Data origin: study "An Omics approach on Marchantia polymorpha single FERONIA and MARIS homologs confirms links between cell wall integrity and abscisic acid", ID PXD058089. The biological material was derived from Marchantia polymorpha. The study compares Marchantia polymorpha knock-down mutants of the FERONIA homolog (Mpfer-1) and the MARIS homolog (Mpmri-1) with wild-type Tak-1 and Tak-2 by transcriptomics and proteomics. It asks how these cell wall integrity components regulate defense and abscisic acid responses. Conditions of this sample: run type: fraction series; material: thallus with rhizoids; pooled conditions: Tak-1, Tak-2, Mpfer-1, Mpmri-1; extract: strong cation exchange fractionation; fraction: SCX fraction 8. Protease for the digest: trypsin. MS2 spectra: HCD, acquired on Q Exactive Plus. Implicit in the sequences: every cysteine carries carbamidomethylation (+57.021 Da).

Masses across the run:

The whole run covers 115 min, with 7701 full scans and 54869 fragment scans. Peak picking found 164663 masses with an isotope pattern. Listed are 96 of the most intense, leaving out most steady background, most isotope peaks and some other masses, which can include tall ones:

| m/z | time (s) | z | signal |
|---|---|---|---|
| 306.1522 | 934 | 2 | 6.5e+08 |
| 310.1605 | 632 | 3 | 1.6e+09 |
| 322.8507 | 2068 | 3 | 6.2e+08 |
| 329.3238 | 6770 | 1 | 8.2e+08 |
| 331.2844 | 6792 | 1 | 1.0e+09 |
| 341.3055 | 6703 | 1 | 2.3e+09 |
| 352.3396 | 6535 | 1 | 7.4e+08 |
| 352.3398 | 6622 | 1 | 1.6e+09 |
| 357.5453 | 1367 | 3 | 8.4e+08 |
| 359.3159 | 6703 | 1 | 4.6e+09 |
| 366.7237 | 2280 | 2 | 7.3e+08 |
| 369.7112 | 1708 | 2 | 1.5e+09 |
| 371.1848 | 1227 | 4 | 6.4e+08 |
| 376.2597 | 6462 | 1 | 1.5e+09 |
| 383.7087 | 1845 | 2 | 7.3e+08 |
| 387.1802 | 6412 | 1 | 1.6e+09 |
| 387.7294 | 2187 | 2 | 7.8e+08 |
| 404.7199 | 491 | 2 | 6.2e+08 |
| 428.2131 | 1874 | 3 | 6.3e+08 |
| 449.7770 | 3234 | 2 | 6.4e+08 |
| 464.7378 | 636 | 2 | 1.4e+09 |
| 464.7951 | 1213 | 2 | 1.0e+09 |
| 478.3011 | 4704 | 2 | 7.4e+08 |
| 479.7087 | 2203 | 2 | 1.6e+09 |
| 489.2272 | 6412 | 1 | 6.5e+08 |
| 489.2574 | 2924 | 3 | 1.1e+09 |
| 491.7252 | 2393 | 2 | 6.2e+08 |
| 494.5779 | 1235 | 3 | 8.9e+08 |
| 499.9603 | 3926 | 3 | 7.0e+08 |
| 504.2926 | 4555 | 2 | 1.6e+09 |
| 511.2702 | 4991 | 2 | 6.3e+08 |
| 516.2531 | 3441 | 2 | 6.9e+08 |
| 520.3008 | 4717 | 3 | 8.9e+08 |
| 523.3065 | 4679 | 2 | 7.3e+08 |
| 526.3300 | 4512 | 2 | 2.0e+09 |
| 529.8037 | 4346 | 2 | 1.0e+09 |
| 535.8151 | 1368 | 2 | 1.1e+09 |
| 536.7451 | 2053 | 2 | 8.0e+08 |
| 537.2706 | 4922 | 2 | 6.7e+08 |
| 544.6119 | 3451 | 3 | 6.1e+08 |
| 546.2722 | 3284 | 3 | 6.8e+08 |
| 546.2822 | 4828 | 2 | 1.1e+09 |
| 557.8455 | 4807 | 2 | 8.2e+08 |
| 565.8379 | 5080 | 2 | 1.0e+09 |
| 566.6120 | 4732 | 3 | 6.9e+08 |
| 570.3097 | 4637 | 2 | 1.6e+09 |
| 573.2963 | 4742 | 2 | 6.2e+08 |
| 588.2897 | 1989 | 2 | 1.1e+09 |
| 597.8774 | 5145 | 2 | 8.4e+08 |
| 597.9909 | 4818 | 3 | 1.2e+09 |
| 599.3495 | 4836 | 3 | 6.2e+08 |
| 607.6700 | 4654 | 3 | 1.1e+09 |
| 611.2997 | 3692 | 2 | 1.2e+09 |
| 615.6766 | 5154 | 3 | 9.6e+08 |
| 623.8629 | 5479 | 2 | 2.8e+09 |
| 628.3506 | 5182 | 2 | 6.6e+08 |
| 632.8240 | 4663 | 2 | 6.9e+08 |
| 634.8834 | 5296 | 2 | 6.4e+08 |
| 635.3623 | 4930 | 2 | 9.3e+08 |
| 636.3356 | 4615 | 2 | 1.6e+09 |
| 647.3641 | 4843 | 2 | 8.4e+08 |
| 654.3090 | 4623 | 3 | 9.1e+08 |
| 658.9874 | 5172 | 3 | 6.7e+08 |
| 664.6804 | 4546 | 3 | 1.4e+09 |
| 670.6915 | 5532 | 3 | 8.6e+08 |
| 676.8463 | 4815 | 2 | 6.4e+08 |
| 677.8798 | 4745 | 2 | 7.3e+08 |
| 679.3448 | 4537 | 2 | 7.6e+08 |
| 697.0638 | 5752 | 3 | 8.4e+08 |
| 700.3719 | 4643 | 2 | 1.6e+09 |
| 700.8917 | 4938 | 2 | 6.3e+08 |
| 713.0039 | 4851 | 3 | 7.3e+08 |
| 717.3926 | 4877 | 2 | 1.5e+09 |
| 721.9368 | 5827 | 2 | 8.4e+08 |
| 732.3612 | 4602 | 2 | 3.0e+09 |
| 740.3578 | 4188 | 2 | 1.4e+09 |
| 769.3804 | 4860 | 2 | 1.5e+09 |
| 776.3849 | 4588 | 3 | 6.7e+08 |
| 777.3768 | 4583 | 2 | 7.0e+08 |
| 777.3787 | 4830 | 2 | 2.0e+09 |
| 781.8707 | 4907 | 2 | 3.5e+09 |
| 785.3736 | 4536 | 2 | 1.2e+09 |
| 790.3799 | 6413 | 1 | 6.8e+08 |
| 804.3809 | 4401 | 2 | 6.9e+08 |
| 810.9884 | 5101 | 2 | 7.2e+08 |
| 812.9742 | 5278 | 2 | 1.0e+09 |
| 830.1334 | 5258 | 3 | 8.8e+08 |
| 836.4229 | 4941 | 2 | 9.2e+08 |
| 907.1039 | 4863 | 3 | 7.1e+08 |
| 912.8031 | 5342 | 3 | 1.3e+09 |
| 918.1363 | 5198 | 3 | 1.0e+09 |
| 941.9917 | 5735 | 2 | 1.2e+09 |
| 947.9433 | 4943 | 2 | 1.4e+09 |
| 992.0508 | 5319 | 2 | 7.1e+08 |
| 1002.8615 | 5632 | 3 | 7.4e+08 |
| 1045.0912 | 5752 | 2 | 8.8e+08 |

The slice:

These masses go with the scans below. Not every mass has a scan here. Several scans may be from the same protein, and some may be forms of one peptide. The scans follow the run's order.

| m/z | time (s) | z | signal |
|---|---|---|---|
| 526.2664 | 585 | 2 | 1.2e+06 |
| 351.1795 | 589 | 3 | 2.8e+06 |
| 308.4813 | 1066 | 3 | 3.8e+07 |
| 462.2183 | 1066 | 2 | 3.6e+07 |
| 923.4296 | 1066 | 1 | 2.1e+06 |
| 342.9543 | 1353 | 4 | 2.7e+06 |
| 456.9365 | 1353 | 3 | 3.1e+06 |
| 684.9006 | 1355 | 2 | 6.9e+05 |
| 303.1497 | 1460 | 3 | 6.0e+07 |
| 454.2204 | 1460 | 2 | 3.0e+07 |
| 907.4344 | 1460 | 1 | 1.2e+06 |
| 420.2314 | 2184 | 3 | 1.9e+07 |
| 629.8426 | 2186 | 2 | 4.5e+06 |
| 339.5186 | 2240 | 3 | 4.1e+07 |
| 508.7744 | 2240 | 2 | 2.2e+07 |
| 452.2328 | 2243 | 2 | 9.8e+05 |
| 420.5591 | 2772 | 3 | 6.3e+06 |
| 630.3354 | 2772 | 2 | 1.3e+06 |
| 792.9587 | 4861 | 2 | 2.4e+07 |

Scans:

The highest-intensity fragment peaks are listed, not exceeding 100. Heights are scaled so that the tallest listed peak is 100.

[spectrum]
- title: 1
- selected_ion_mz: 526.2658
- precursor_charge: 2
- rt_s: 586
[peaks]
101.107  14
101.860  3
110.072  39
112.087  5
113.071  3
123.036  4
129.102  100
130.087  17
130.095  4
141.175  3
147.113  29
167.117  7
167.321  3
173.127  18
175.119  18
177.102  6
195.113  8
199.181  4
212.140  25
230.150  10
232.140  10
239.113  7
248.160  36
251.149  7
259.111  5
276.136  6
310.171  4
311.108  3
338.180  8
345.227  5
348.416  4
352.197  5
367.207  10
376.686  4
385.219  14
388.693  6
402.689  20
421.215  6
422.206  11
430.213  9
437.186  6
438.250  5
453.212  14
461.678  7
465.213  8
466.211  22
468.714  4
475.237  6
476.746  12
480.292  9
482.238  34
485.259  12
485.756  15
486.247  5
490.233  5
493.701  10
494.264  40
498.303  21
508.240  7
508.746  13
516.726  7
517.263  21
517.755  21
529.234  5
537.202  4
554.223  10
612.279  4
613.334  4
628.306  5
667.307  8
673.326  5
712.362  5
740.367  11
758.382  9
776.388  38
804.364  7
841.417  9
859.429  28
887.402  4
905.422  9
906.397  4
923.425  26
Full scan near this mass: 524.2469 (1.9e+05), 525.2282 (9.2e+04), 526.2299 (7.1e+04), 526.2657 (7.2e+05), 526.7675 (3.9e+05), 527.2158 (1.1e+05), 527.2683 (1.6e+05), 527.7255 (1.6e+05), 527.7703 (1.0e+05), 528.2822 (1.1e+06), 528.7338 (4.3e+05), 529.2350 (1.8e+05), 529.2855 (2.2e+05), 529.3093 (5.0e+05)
Peaks accounted for:
mz,ion
147.113,y1
248.160,y2
385.219,y3
498.303,y4
613.334,y5
776.388,y6
923.425,y7
276.136,b2
554.223,b4
667.307,b5
804.364,b6
402.689,b6++
905.422,b7
453.212,b7++
129.102,y1-H2O
130.087,y1-NH3
230.150,y2-H2O
367.207,y3-H2O
480.292,y4-H2O
758.382,y6-H2O
859.429,y7-CH4SO
906.397,y7-NH3
212.140,b2-CH4SO
259.111,b2-NH3
537.202,b4-NH3
740.367,b6-CH4SO
841.417,b7-CH4SO
887.402,b7-H2O
101.107,a1
494.264,precursor-CH4SO++
517.263,precursor-H2O++
517.755,precursor-NH3++
239.113,internal HT
251.149,internal IH
311.108,internal M[Oxidation]Y
352.197,internal IHT
110.072,immonium H
Candidate peptides:
* KM[Oxidation]YDIHTK - 99%

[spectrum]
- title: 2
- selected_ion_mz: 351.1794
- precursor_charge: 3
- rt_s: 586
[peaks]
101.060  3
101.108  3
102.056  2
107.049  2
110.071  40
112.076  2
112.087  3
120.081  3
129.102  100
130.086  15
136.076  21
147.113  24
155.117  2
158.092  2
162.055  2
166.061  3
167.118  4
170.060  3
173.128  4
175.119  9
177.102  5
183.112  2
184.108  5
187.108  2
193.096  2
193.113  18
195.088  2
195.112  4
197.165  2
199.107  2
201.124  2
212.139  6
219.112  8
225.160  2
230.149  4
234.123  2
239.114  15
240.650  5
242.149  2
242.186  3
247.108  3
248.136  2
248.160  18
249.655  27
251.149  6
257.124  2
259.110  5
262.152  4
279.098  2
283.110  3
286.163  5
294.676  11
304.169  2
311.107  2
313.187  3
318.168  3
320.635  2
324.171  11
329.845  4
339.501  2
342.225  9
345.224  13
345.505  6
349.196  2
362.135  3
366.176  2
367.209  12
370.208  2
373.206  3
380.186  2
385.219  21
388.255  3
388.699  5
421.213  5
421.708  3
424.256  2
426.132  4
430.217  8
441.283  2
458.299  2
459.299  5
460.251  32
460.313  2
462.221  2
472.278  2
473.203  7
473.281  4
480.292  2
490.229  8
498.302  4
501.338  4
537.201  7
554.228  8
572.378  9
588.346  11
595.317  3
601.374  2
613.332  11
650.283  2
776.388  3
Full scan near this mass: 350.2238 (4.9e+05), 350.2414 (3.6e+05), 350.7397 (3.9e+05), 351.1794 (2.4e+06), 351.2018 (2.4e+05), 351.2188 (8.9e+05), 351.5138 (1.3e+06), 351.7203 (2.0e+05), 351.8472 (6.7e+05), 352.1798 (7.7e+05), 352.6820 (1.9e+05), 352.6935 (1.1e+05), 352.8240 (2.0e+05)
Same neutral mass as scan 1, at another charge and at about the same time. The peaks in common include that scan's b4, y1, y2, y3, y4, y5 and y6.
Peaks accounted for:
mz,ion
147.113,y1
248.160,y2
385.219,y3
193.113,y3++
498.302,y4
249.655,y4++
613.332,y5
776.388,y6
388.699,y6++
462.221,y7++
554.228,b4
129.102,y1-H2O
130.086,y1-NH3
230.149,y2-H2O
367.209,y3-H2O
184.108,y3-H2O++
480.292,y4-H2O
240.650,y4-H2O++
595.317,y5-H2O
380.186,y6-NH3++
430.217,y7-CH4SO++
212.139,b2-CH4SO
259.110,b2-NH3
490.229,b4-CH4SO
537.201,b4-NH3
650.283,b5-NH3
101.108,a1
329.845,precursor-CH4SO+++
345.505,precursor-NH3+++
366.176,internal DIH
426.132,internal M[Oxidation]YD
110.071,immonium H
136.076,immonium Y
Candidate peptides:
* KM[Oxidation]YDIHTK - 99%

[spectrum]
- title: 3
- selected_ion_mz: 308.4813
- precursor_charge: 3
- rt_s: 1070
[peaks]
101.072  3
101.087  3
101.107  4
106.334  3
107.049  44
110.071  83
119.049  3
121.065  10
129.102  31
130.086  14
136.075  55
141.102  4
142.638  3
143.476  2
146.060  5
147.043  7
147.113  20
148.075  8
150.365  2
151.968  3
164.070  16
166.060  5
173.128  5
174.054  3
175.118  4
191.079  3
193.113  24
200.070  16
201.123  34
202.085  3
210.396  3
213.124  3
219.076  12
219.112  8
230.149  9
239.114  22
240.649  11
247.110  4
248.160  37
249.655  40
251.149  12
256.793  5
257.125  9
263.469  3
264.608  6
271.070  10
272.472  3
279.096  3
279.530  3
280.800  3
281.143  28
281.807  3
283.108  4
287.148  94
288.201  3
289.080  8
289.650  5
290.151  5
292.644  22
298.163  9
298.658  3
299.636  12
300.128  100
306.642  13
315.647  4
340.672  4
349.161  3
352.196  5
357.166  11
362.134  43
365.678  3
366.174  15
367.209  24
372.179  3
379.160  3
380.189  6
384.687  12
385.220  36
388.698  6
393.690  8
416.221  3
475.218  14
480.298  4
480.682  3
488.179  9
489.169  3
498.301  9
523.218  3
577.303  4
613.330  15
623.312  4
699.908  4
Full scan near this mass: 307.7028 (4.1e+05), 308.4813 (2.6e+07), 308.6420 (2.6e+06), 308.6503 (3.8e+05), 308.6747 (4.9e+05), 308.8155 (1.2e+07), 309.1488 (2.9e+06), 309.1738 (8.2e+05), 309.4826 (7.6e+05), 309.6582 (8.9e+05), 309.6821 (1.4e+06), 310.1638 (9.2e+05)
Relative to scan 2, the neutral mass is about 128.09 Da lighter. The peaks in common include that scan's y1, y2, y3, y3++, y4, y4++, y5 and y6++.
Peaks accounted for:
mz,ion
147.113,y1
248.160,y2
385.220,y3
193.113,y3++
498.301,y4
249.655,y4++
613.330,y5
388.698,y6++
129.102,y1-H2O
130.086,y1-NH3
230.149,y2-H2O
367.209,y3-H2O
240.649,y4-H2O++
298.163,y5-H2O++
298.658,y5-NH3++
380.189,y6-NH3++
362.134,b3-CH4SO
475.218,b4-CH4SO
283.108,a2
287.148,precursor-CH4SO+++
352.196,internal IHT
366.174,internal DIH
101.107,immonium K
110.071,immonium H
136.075,immonium Y
Candidate peptides:
* M[Oxidation]YDIHTK - 99%

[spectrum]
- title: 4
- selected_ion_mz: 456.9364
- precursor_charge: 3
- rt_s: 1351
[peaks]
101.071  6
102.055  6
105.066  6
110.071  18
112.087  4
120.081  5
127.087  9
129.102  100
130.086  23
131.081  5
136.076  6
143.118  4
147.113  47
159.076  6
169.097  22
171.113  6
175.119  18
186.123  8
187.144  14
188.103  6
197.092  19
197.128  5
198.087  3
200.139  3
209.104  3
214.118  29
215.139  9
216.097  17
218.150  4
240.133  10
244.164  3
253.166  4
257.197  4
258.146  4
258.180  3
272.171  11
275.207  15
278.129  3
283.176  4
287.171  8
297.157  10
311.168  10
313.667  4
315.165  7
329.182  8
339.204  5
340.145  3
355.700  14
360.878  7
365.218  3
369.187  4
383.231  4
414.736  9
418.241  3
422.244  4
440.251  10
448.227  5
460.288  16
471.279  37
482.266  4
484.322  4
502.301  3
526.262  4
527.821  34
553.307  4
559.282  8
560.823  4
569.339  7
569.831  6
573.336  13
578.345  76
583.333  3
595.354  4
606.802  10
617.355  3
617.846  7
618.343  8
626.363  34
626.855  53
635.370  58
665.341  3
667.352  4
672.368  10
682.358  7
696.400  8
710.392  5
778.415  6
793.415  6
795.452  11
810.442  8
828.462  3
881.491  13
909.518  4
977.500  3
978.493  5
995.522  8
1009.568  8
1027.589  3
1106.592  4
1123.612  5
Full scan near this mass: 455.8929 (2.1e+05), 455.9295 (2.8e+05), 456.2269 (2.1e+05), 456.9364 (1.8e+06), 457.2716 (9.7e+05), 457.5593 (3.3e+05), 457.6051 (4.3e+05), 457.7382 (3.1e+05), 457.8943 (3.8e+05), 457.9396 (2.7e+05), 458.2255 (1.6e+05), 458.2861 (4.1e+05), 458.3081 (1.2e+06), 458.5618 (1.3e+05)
Peaks accounted for:
mz,ion
147.113,y1
275.207,y2
460.288,y4
672.368,y6
828.462,y7
414.736,y7++
471.279,y8++
527.821,y9++
578.345,y10++
635.370,y11++
214.118,b2
315.165,b3
909.518,b8
129.102,y1-H2O
130.086,y1-NH3
257.197,y2-H2O
258.180,y2-NH3
569.339,y10-H2O++
569.831,y10-NH3++
626.363,y11-H2O++
626.855,y11-NH3++
197.092,b2-NH3
297.157,b3-H2O
186.123,a2
287.171,a3
187.144,internal TL-CO
188.103,internal NT-CO
197.128,internal TL-H2O
198.087,internal NT-H2O
215.139,internal TL
216.097,internal NT
311.168,internal NTL-H2O
329.182,internal NTL
369.187,internal RPD
484.322,internal TLIR
526.262,internal PDGQK
101.071,immonium Q
112.087,immonium R-NH3
Candidate peptides:
* VNTLIRPDGQKK - 99%

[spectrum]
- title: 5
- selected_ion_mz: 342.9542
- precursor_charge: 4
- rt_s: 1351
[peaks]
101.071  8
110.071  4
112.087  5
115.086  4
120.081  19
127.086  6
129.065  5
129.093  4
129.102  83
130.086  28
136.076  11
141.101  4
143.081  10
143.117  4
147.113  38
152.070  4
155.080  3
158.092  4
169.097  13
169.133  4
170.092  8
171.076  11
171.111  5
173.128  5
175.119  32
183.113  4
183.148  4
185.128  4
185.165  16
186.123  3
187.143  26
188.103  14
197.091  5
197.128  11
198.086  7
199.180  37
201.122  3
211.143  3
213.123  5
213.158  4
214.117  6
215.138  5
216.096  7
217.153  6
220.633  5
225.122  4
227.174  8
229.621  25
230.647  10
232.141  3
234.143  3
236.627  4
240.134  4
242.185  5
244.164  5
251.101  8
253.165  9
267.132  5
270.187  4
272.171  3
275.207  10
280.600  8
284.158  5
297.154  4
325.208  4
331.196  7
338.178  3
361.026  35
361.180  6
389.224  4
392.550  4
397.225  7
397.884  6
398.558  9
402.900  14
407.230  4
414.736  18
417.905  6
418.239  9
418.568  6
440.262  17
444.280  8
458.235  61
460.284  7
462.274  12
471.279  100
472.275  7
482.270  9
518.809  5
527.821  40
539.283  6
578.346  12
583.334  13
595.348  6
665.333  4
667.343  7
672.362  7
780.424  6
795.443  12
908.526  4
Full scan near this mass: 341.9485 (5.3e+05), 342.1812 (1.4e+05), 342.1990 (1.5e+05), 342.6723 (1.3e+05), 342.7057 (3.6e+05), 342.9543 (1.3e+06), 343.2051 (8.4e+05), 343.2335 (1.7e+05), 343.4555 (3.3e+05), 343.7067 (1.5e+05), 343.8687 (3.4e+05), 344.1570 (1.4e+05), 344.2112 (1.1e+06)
The same neutral mass as scan 4, in a different charge state and at about the same time. Shared peaks include that scan's y1, y2, y4, y6, y7++, y8++, y9++ and y10++.
Peaks accounted for:
mz,ion
147.113,y1
275.207,y2
460.284,y4
230.647,y4++
672.362,y6
414.736,y7++
471.279,y8++
527.821,y9++
578.346,y10++
214.117,b2
129.102,y1-H2O
130.086,y1-NH3
462.274,y8-H2O++
518.809,y9-H2O++
197.091,b2-NH3
297.154,b3-H2O
539.283,b10-NH3++
186.123,a2
482.270,internal IRPD
101.071,immonium Q
112.087,immonium R-NH3
Candidate peptides:
* VNTLIRPDGQKK - 99%

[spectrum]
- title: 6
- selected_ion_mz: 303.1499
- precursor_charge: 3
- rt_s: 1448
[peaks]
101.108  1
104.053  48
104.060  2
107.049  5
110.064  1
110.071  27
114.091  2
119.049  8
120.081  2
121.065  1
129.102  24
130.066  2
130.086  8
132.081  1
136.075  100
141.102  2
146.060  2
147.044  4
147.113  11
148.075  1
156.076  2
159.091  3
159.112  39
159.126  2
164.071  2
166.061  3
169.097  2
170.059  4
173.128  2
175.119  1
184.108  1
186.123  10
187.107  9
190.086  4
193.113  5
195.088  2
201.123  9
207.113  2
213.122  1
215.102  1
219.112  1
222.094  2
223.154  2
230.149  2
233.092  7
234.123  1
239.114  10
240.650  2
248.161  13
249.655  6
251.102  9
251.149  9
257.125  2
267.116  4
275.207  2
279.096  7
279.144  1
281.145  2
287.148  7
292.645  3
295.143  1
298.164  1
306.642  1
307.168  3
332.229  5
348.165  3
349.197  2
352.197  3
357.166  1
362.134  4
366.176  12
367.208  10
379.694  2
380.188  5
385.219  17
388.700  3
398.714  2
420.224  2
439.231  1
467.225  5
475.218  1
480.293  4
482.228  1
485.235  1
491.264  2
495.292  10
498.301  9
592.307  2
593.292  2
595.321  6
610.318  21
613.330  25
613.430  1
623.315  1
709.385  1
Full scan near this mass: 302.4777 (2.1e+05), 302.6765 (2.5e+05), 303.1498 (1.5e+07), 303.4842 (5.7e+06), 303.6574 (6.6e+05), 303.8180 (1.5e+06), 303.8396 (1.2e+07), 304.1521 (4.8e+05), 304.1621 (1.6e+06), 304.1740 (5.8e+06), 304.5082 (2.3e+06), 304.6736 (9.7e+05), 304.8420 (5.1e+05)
Compared with scan 3, the neutral mass is about 15.99 Da lighter. Recurring here: that scan's y1, y2, y3, y3++, y4, y4++, y5 and y6++.
Peaks accounted for:
mz,ion
147.113,y1
248.161,y2
385.219,y3
193.113,y3++
498.301,y4
249.655,y4++
613.330,y5
307.168,y5++
388.700,y6++
129.102,y1-H2O
130.086,y1-NH3
230.149,y2-H2O
367.208,y3-H2O
184.108,y3-H2O++
480.293,y4-H2O
240.650,y4-H2O++
595.321,y5-H2O
298.164,y5-H2O++
379.694,y6-H2O++
380.188,y6-NH3++
267.116,a2
223.154,internal IH-CO
239.114,internal HT
251.102,internal YD-CO
251.149,internal IH
279.096,internal YD
352.197,internal IHT
366.176,internal DIH
467.225,internal DIHT
101.108,immonium K
104.053,immonium M
110.071,immonium H
136.075,immonium Y
Candidate peptides:
* MYDIHTK - 99%
Likely co-fragmented peptide: LSVDYGKK [z=3] - b2 201.123, y2 275.207, y3 332.229, y4 495.292, y5 610.318, y6 709.385

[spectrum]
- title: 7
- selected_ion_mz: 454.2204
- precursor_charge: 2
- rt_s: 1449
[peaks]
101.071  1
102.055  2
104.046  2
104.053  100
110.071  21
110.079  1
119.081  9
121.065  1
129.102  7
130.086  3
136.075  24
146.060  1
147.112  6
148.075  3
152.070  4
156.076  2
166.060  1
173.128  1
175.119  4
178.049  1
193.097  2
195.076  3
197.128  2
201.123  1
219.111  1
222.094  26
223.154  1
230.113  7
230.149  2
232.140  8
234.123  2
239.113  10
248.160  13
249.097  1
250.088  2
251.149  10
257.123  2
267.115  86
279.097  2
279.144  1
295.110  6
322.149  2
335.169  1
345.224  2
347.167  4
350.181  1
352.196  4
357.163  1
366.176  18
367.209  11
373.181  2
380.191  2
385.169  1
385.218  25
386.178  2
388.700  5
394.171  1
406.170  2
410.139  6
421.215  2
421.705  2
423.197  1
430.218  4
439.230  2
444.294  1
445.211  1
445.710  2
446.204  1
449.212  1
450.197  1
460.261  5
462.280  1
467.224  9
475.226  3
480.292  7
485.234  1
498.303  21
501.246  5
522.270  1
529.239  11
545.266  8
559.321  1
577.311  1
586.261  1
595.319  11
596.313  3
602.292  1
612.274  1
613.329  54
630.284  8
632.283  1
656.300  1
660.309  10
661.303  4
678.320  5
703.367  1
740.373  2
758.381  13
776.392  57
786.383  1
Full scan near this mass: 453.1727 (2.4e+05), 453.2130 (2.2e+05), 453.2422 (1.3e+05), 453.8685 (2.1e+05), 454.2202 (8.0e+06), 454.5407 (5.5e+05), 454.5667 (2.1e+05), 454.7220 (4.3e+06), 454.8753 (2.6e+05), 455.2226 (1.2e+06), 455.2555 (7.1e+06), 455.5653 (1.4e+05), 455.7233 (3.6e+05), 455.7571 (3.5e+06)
The same neutral mass as scan 6, in a different charge state and at about the same time. The peaks in common include that scan's y1, y2, y3, y4, y5 and y6++.
Peaks accounted for:
mz,ion
147.112,y1
248.160,y2
385.218,y3
498.303,y4
613.329,y5
776.392,y6
388.700,y6++
295.110,b2
410.139,b3
129.102,y1-H2O
130.086,y1-NH3
230.149,y2-H2O
367.209,y3-H2O
480.292,y4-H2O
595.319,y5-H2O
758.381,y6-H2O
380.191,y6-NH3++
267.115,a2
445.211,precursor-H2O++
445.710,precursor-NH3++
223.154,internal IH-CO
239.113,internal HT
251.149,internal IH
279.097,internal YD
352.196,internal IHT
366.176,internal DIH
467.224,internal DIHT
529.239,internal YDIH
104.053,immonium M
110.071,immonium H
136.075,immonium Y
Candidate peptides:
* MYDIHTK - 99%

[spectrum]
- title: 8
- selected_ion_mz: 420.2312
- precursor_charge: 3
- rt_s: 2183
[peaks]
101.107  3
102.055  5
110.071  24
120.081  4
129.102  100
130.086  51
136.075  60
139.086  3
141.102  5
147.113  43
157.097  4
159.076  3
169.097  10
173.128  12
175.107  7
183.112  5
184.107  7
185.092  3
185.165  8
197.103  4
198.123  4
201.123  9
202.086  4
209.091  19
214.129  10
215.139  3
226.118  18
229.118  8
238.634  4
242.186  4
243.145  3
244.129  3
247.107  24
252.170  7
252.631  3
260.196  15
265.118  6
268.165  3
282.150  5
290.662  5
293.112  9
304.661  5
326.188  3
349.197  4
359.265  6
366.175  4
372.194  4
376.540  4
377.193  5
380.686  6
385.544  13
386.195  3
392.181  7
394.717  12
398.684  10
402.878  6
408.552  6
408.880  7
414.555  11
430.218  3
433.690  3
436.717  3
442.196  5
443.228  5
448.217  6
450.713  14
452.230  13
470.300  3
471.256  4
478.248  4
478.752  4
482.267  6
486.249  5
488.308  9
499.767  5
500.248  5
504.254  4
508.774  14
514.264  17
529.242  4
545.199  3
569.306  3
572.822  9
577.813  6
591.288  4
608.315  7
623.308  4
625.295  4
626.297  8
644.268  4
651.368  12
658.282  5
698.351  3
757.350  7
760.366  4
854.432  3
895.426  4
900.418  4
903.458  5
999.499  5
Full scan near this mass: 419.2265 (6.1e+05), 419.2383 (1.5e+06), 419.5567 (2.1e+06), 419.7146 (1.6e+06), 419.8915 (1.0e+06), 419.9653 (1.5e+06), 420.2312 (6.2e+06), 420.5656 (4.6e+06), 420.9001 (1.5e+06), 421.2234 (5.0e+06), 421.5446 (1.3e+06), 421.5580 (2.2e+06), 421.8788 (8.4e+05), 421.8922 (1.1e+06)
Peaks accounted for:
mz,ion
147.113,y1
260.196,y2
359.265,y3
488.308,y4
651.368,y5
326.188,y5++
394.717,y6++
903.458,y7
452.230,y7++
508.774,y8++
572.822,y9++
243.145,b2
471.256,b4
608.315,b5
304.661,b5++
386.195,b6++
900.418,b7
450.713,b7++
999.499,b8
500.248,b8++
129.102,y1-H2O
130.086,y1-NH3
242.186,y2-H2O
470.300,y4-H2O
443.228,y7-H2O++
499.767,y8-H2O++
226.118,b2-NH3
591.288,b5-NH3
442.196,b7-NH3++
414.555,precursor-NH3+++
201.123,internal LD-CO
229.118,internal LD
265.118,internal YE-CO
293.112,internal YE
366.175,internal LDH
392.181,internal YEV
529.242,internal LDHY
545.199,internal DHYE
101.107,immonium K
102.055,immonium E
110.071,immonium H
136.075,immonium Y
Candidate peptides:
* NKLDHYEVLK - 99%

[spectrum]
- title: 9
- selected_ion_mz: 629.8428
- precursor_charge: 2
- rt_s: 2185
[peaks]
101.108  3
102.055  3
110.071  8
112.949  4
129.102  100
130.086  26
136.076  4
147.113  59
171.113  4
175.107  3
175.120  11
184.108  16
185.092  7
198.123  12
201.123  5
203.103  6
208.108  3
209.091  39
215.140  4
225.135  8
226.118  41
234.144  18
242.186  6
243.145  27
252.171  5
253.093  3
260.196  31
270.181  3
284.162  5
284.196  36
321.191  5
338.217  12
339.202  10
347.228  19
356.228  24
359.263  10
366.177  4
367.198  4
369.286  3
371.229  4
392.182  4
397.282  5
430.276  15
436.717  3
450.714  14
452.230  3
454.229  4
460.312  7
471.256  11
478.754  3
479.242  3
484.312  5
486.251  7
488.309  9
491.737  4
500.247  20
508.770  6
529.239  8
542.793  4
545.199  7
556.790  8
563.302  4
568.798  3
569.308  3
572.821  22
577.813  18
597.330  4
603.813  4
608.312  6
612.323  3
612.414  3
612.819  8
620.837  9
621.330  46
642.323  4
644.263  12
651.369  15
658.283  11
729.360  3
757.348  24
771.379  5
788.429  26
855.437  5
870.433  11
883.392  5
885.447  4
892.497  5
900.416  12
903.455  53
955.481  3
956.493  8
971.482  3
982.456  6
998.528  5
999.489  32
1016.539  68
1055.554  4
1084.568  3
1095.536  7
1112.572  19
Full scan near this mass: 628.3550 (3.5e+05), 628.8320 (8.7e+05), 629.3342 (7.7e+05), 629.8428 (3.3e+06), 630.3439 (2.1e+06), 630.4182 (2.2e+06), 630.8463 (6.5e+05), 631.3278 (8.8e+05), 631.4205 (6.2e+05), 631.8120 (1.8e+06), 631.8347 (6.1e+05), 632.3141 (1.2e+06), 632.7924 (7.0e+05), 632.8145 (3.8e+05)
Same neutral mass as scan 8, in a different charge state and at about the same time. The peaks in common include scan 8's y2, y3, y4, y5, y7, y7++, y8++ and y9++.
Peaks accounted for:
mz,ion
147.113,y1
260.196,y2
359.263,y3
488.309,y4
651.369,y5
788.429,y6
903.455,y7
452.230,y7++
1016.539,y8
508.770,y8++
572.821,y9++
243.145,b2
356.228,b3
471.256,b4
608.312,b5
771.379,b6
900.416,b7
450.714,b7++
999.489,b8
500.247,b8++
1112.572,b9
556.790,b9++
129.102,y1-H2O
130.086,y1-NH3
242.186,y2-H2O
885.447,y7-H2O
998.528,y8-H2O
225.135,b2-H2O
226.118,b2-NH3
338.217,b3-H2O
339.202,b3-NH3
454.229,b4-NH3
883.392,b7-NH3
982.456,b8-NH3
491.737,b8-NH3++
1095.536,b9-NH3
620.837,precursor-H2O++
621.330,precursor-NH3++
253.093,internal DH
366.177,internal LDH
392.182,internal YEV
529.239,internal LDHY
545.199,internal DHYE
101.108,immonium K
102.055,immonium E
110.071,immonium H
136.076,immonium Y
Candidate peptides:
* NKLDHYEVLK - 99%

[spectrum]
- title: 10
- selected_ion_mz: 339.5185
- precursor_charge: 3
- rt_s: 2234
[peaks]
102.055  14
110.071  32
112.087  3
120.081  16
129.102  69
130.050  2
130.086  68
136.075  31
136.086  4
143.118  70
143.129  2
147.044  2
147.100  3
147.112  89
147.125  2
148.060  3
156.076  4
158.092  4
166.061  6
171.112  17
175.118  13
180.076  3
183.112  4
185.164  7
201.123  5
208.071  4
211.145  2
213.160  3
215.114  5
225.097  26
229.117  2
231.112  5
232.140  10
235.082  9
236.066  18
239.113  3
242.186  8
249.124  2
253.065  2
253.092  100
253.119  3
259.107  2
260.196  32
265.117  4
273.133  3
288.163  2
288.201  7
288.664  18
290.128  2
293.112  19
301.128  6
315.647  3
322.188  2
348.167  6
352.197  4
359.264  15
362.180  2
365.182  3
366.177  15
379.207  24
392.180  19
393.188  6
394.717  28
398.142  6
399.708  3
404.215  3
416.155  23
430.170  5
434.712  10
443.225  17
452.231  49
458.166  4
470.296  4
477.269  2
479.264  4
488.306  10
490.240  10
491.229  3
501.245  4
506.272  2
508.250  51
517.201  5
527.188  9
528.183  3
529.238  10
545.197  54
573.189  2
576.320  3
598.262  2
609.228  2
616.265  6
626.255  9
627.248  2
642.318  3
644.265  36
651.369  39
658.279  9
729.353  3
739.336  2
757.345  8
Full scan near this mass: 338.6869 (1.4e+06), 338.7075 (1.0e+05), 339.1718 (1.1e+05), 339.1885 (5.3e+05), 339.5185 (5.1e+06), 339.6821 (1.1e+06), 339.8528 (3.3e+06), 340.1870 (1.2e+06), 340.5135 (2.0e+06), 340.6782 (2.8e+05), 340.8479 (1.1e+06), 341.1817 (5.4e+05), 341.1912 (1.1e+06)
Compared with scan 9, the neutral mass is about 242.14 Da lighter. The peaks in common include scan 9's y1, y2, y3, y4, y5 and y7++. Shifted by that mass: that scan's b4 to 229.117 (b2 here), b5 to 366.177 (b3 here), b6 to 529.238 (b4 here), b7 to 658.279 (b5 here), b8 to 757.345 (b6 here).
Peaks accounted for:
mz,ion
147.112,y1
260.196,y2
359.264,y3
488.306,y4
651.369,y5
394.717,y6++
452.231,y7++
229.117,b2
366.177,b3
529.238,b4
658.279,b5
757.345,b6
129.102,y1-H2O
130.086,y1-NH3
242.186,y2-H2O
470.296,y4-H2O
443.225,y7-H2O++
348.167,b3-H2O
739.336,b6-H2O
201.123,a2
501.245,a4
729.353,a6
392.180,internal YEV
416.155,internal DHY
430.170,internal HYE
545.197,internal DHYE
102.055,immonium E
110.071,immonium H
136.075,immonium Y
Candidate peptides:
* LDHYEVLK - 99%

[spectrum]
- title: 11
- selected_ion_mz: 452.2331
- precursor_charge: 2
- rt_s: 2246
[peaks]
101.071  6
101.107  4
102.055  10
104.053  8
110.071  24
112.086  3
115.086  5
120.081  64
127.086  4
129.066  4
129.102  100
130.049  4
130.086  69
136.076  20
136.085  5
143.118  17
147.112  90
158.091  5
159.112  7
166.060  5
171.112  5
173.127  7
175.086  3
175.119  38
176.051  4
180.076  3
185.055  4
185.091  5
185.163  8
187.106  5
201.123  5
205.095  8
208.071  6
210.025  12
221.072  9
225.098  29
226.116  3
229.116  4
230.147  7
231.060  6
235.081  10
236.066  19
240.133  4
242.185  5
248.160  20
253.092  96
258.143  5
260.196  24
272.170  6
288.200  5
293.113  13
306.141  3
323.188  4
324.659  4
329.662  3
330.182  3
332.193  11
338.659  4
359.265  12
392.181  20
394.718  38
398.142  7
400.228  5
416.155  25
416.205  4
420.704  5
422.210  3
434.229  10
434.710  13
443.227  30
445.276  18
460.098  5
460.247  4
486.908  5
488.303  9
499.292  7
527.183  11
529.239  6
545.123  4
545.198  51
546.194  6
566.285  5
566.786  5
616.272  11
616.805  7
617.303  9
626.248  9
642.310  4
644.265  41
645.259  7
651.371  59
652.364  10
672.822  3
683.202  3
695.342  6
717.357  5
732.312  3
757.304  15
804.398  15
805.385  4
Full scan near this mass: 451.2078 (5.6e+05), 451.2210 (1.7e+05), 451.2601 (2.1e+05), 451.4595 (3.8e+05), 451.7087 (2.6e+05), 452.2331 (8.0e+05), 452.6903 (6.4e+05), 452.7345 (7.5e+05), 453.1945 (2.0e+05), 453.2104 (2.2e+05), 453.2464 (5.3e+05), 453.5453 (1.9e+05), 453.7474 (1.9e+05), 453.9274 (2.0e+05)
Relative to scan 10, the neutral mass is about 113.08 Da lighter. Recurring here: scan 10's y1, y2, y3, y4, y5 and y6++. Shifted by that mass: that scan's b3 to 253.092 (b2 here), b4 to 416.155 (b3 here), b5 to 545.198 (b4 here), b6 to 644.265 (b5 here).
Peaks accounted for:
mz,ion
147.112,y1
260.196,y2
359.265,y3
488.303,y4
651.371,y5
394.718,y6++
253.092,b2
416.155,b3
545.198,b4
644.265,b5
129.102,y1-H2O
130.086,y1-NH3
242.185,y2-H2O
235.081,b2-H2O
398.142,b3-H2O
527.183,b4-H2O
225.098,a2
616.272,a5
443.227,precursor-H2O++
201.123,internal EV-CO
229.116,internal EV
293.113,internal YE
392.181,internal YEV
529.239,internal HYEV
101.107,immonium K
102.055,immonium E
110.071,immonium H
136.076,immonium Y
Candidate peptides:
* DHYEVLK - 99%

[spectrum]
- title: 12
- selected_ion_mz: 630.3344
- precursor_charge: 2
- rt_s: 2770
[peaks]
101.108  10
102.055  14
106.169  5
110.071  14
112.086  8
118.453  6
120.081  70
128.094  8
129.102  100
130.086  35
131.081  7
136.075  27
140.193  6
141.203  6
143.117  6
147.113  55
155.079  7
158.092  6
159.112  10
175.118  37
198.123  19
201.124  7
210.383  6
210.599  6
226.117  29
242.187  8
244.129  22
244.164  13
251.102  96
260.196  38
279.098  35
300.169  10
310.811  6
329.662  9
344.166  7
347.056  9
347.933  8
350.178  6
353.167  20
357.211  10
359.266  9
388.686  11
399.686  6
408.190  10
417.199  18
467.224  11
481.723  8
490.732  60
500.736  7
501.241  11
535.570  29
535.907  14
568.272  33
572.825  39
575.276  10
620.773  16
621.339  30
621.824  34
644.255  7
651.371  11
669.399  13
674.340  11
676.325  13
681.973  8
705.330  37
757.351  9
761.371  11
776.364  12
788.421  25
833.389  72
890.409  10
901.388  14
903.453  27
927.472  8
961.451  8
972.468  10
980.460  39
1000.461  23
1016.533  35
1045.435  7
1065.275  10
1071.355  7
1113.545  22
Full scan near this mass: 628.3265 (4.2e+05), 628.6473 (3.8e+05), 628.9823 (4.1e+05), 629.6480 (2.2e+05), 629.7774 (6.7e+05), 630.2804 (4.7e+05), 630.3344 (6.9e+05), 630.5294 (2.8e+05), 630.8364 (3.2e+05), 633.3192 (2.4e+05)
Compared with scan 8, the neutral mass is about 0.98 Da heavier. Recurring here: scan 8's y1, y2, y3, y5, y7 and y9++. Moved by the same mass, divided by the ion's charge: that scan's b2 to 244.129, b7 to 901.388, b8 to 1000.461, b8++ to 500.736.
Peaks accounted for:
mz,ion
147.113,y1
260.196,y2
359.266,y3
651.371,y5
788.421,y6
903.453,y7
1016.533,y8
572.825,y9++
244.129,b2
357.211,b3
901.388,b7
1000.461,b8
500.736,b8++
1113.545,b9
129.102,y1-H2O
130.086,y1-NH3
242.187,y2-H2O
226.117,b2-H2O
972.468,a8
621.339,precursor-H2O++
621.824,precursor-NH3++
102.055,immonium E
110.071,immonium H
136.075,immonium Y
Candidate peptides:
* N[Deamidated]KLDHYEVLK - 99%

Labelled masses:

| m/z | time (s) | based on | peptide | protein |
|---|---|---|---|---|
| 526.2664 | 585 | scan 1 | KM[Oxidation]YDIHTK | Large ribosomal subunit protein uL23 N-terminal domain-containing protein (A0A176WA95) |
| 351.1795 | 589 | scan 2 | KM[Oxidation]YDIHTK | Large ribosomal subunit protein uL23 N-terminal domain-containing protein (A0A176WA95) |
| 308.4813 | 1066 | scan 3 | M[Oxidation]YDIHTK | Large ribosomal subunit protein uL23 N-terminal domain-containing protein (A0A176WA95) |
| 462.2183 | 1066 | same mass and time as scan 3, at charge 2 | M[Oxidation]YDIHTK | Large ribosomal subunit protein uL23 N-terminal domain-containing protein (A0A176WA95) |
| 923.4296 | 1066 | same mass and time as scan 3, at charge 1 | M[Oxidation]YDIHTK | Large ribosomal subunit protein uL23 N-terminal domain-containing protein (A0A176WA95) |
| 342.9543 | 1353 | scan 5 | VNTLIRPDGQKK | Large ribosomal subunit protein uL23 N-terminal domain-containing protein (A0A176WA95) |
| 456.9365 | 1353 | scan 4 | VNTLIRPDGQKK | Large ribosomal subunit protein uL23 N-terminal domain-containing protein (A0A176WA95) |
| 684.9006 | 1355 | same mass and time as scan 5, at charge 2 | VNTLIRPDGQKK | Large ribosomal subunit protein uL23 N-terminal domain-containing protein (A0A176WA95) |
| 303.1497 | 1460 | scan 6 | MYDIHTK | Large ribosomal subunit protein uL23 N-terminal domain-containing protein (A0A176WA95) |
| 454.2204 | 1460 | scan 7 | MYDIHTK | Large ribosomal subunit protein uL23 N-terminal domain-containing protein (A0A176WA95) |
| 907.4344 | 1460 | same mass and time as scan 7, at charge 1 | MYDIHTK | Large ribosomal subunit protein uL23 N-terminal domain-containing protein (A0A176WA95) |
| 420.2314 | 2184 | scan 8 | NKLDHYEVLK | Large ribosomal subunit protein uL23 N-terminal domain-containing protein (A0A176WA95) |
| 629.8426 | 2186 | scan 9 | NKLDHYEVLK | Large ribosomal subunit protein uL23 N-terminal domain-containing protein (A0A176WA95) |
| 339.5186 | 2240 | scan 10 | LDHYEVLK | Large ribosomal subunit protein uL23 N-terminal domain-containing protein (A0A176WA95) |
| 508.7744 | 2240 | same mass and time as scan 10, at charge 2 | LDHYEVLK | Large ribosomal subunit protein uL23 N-terminal domain-containing protein (A0A176WA95) |
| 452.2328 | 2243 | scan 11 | DHYEVLK | Large ribosomal subunit protein uL23 N-terminal domain-containing protein (A0A176WA95) |
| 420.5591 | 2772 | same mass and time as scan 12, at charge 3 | N[Deamidated]KLDHYEVLK | Large ribosomal subunit protein uL23 N-terminal domain-containing protein (A0A176WA95) |
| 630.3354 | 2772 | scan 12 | N[Deamidated]KLDHYEVLK | Large ribosomal subunit protein uL23 N-terminal domain-containing protein (A0A176WA95) |
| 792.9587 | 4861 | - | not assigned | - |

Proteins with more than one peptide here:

- Scans 1, 2, 3, 4, 5, 6, 7, 8, 9, 10, 11 and 12: 6 peptides of Large ribosomal subunit protein uL23 N-terminal domain-containing protein (AXG93_773s1900, A0A176WA95). These scans cover residues 71-80, 117-124 and 126-137 of its 158 residues.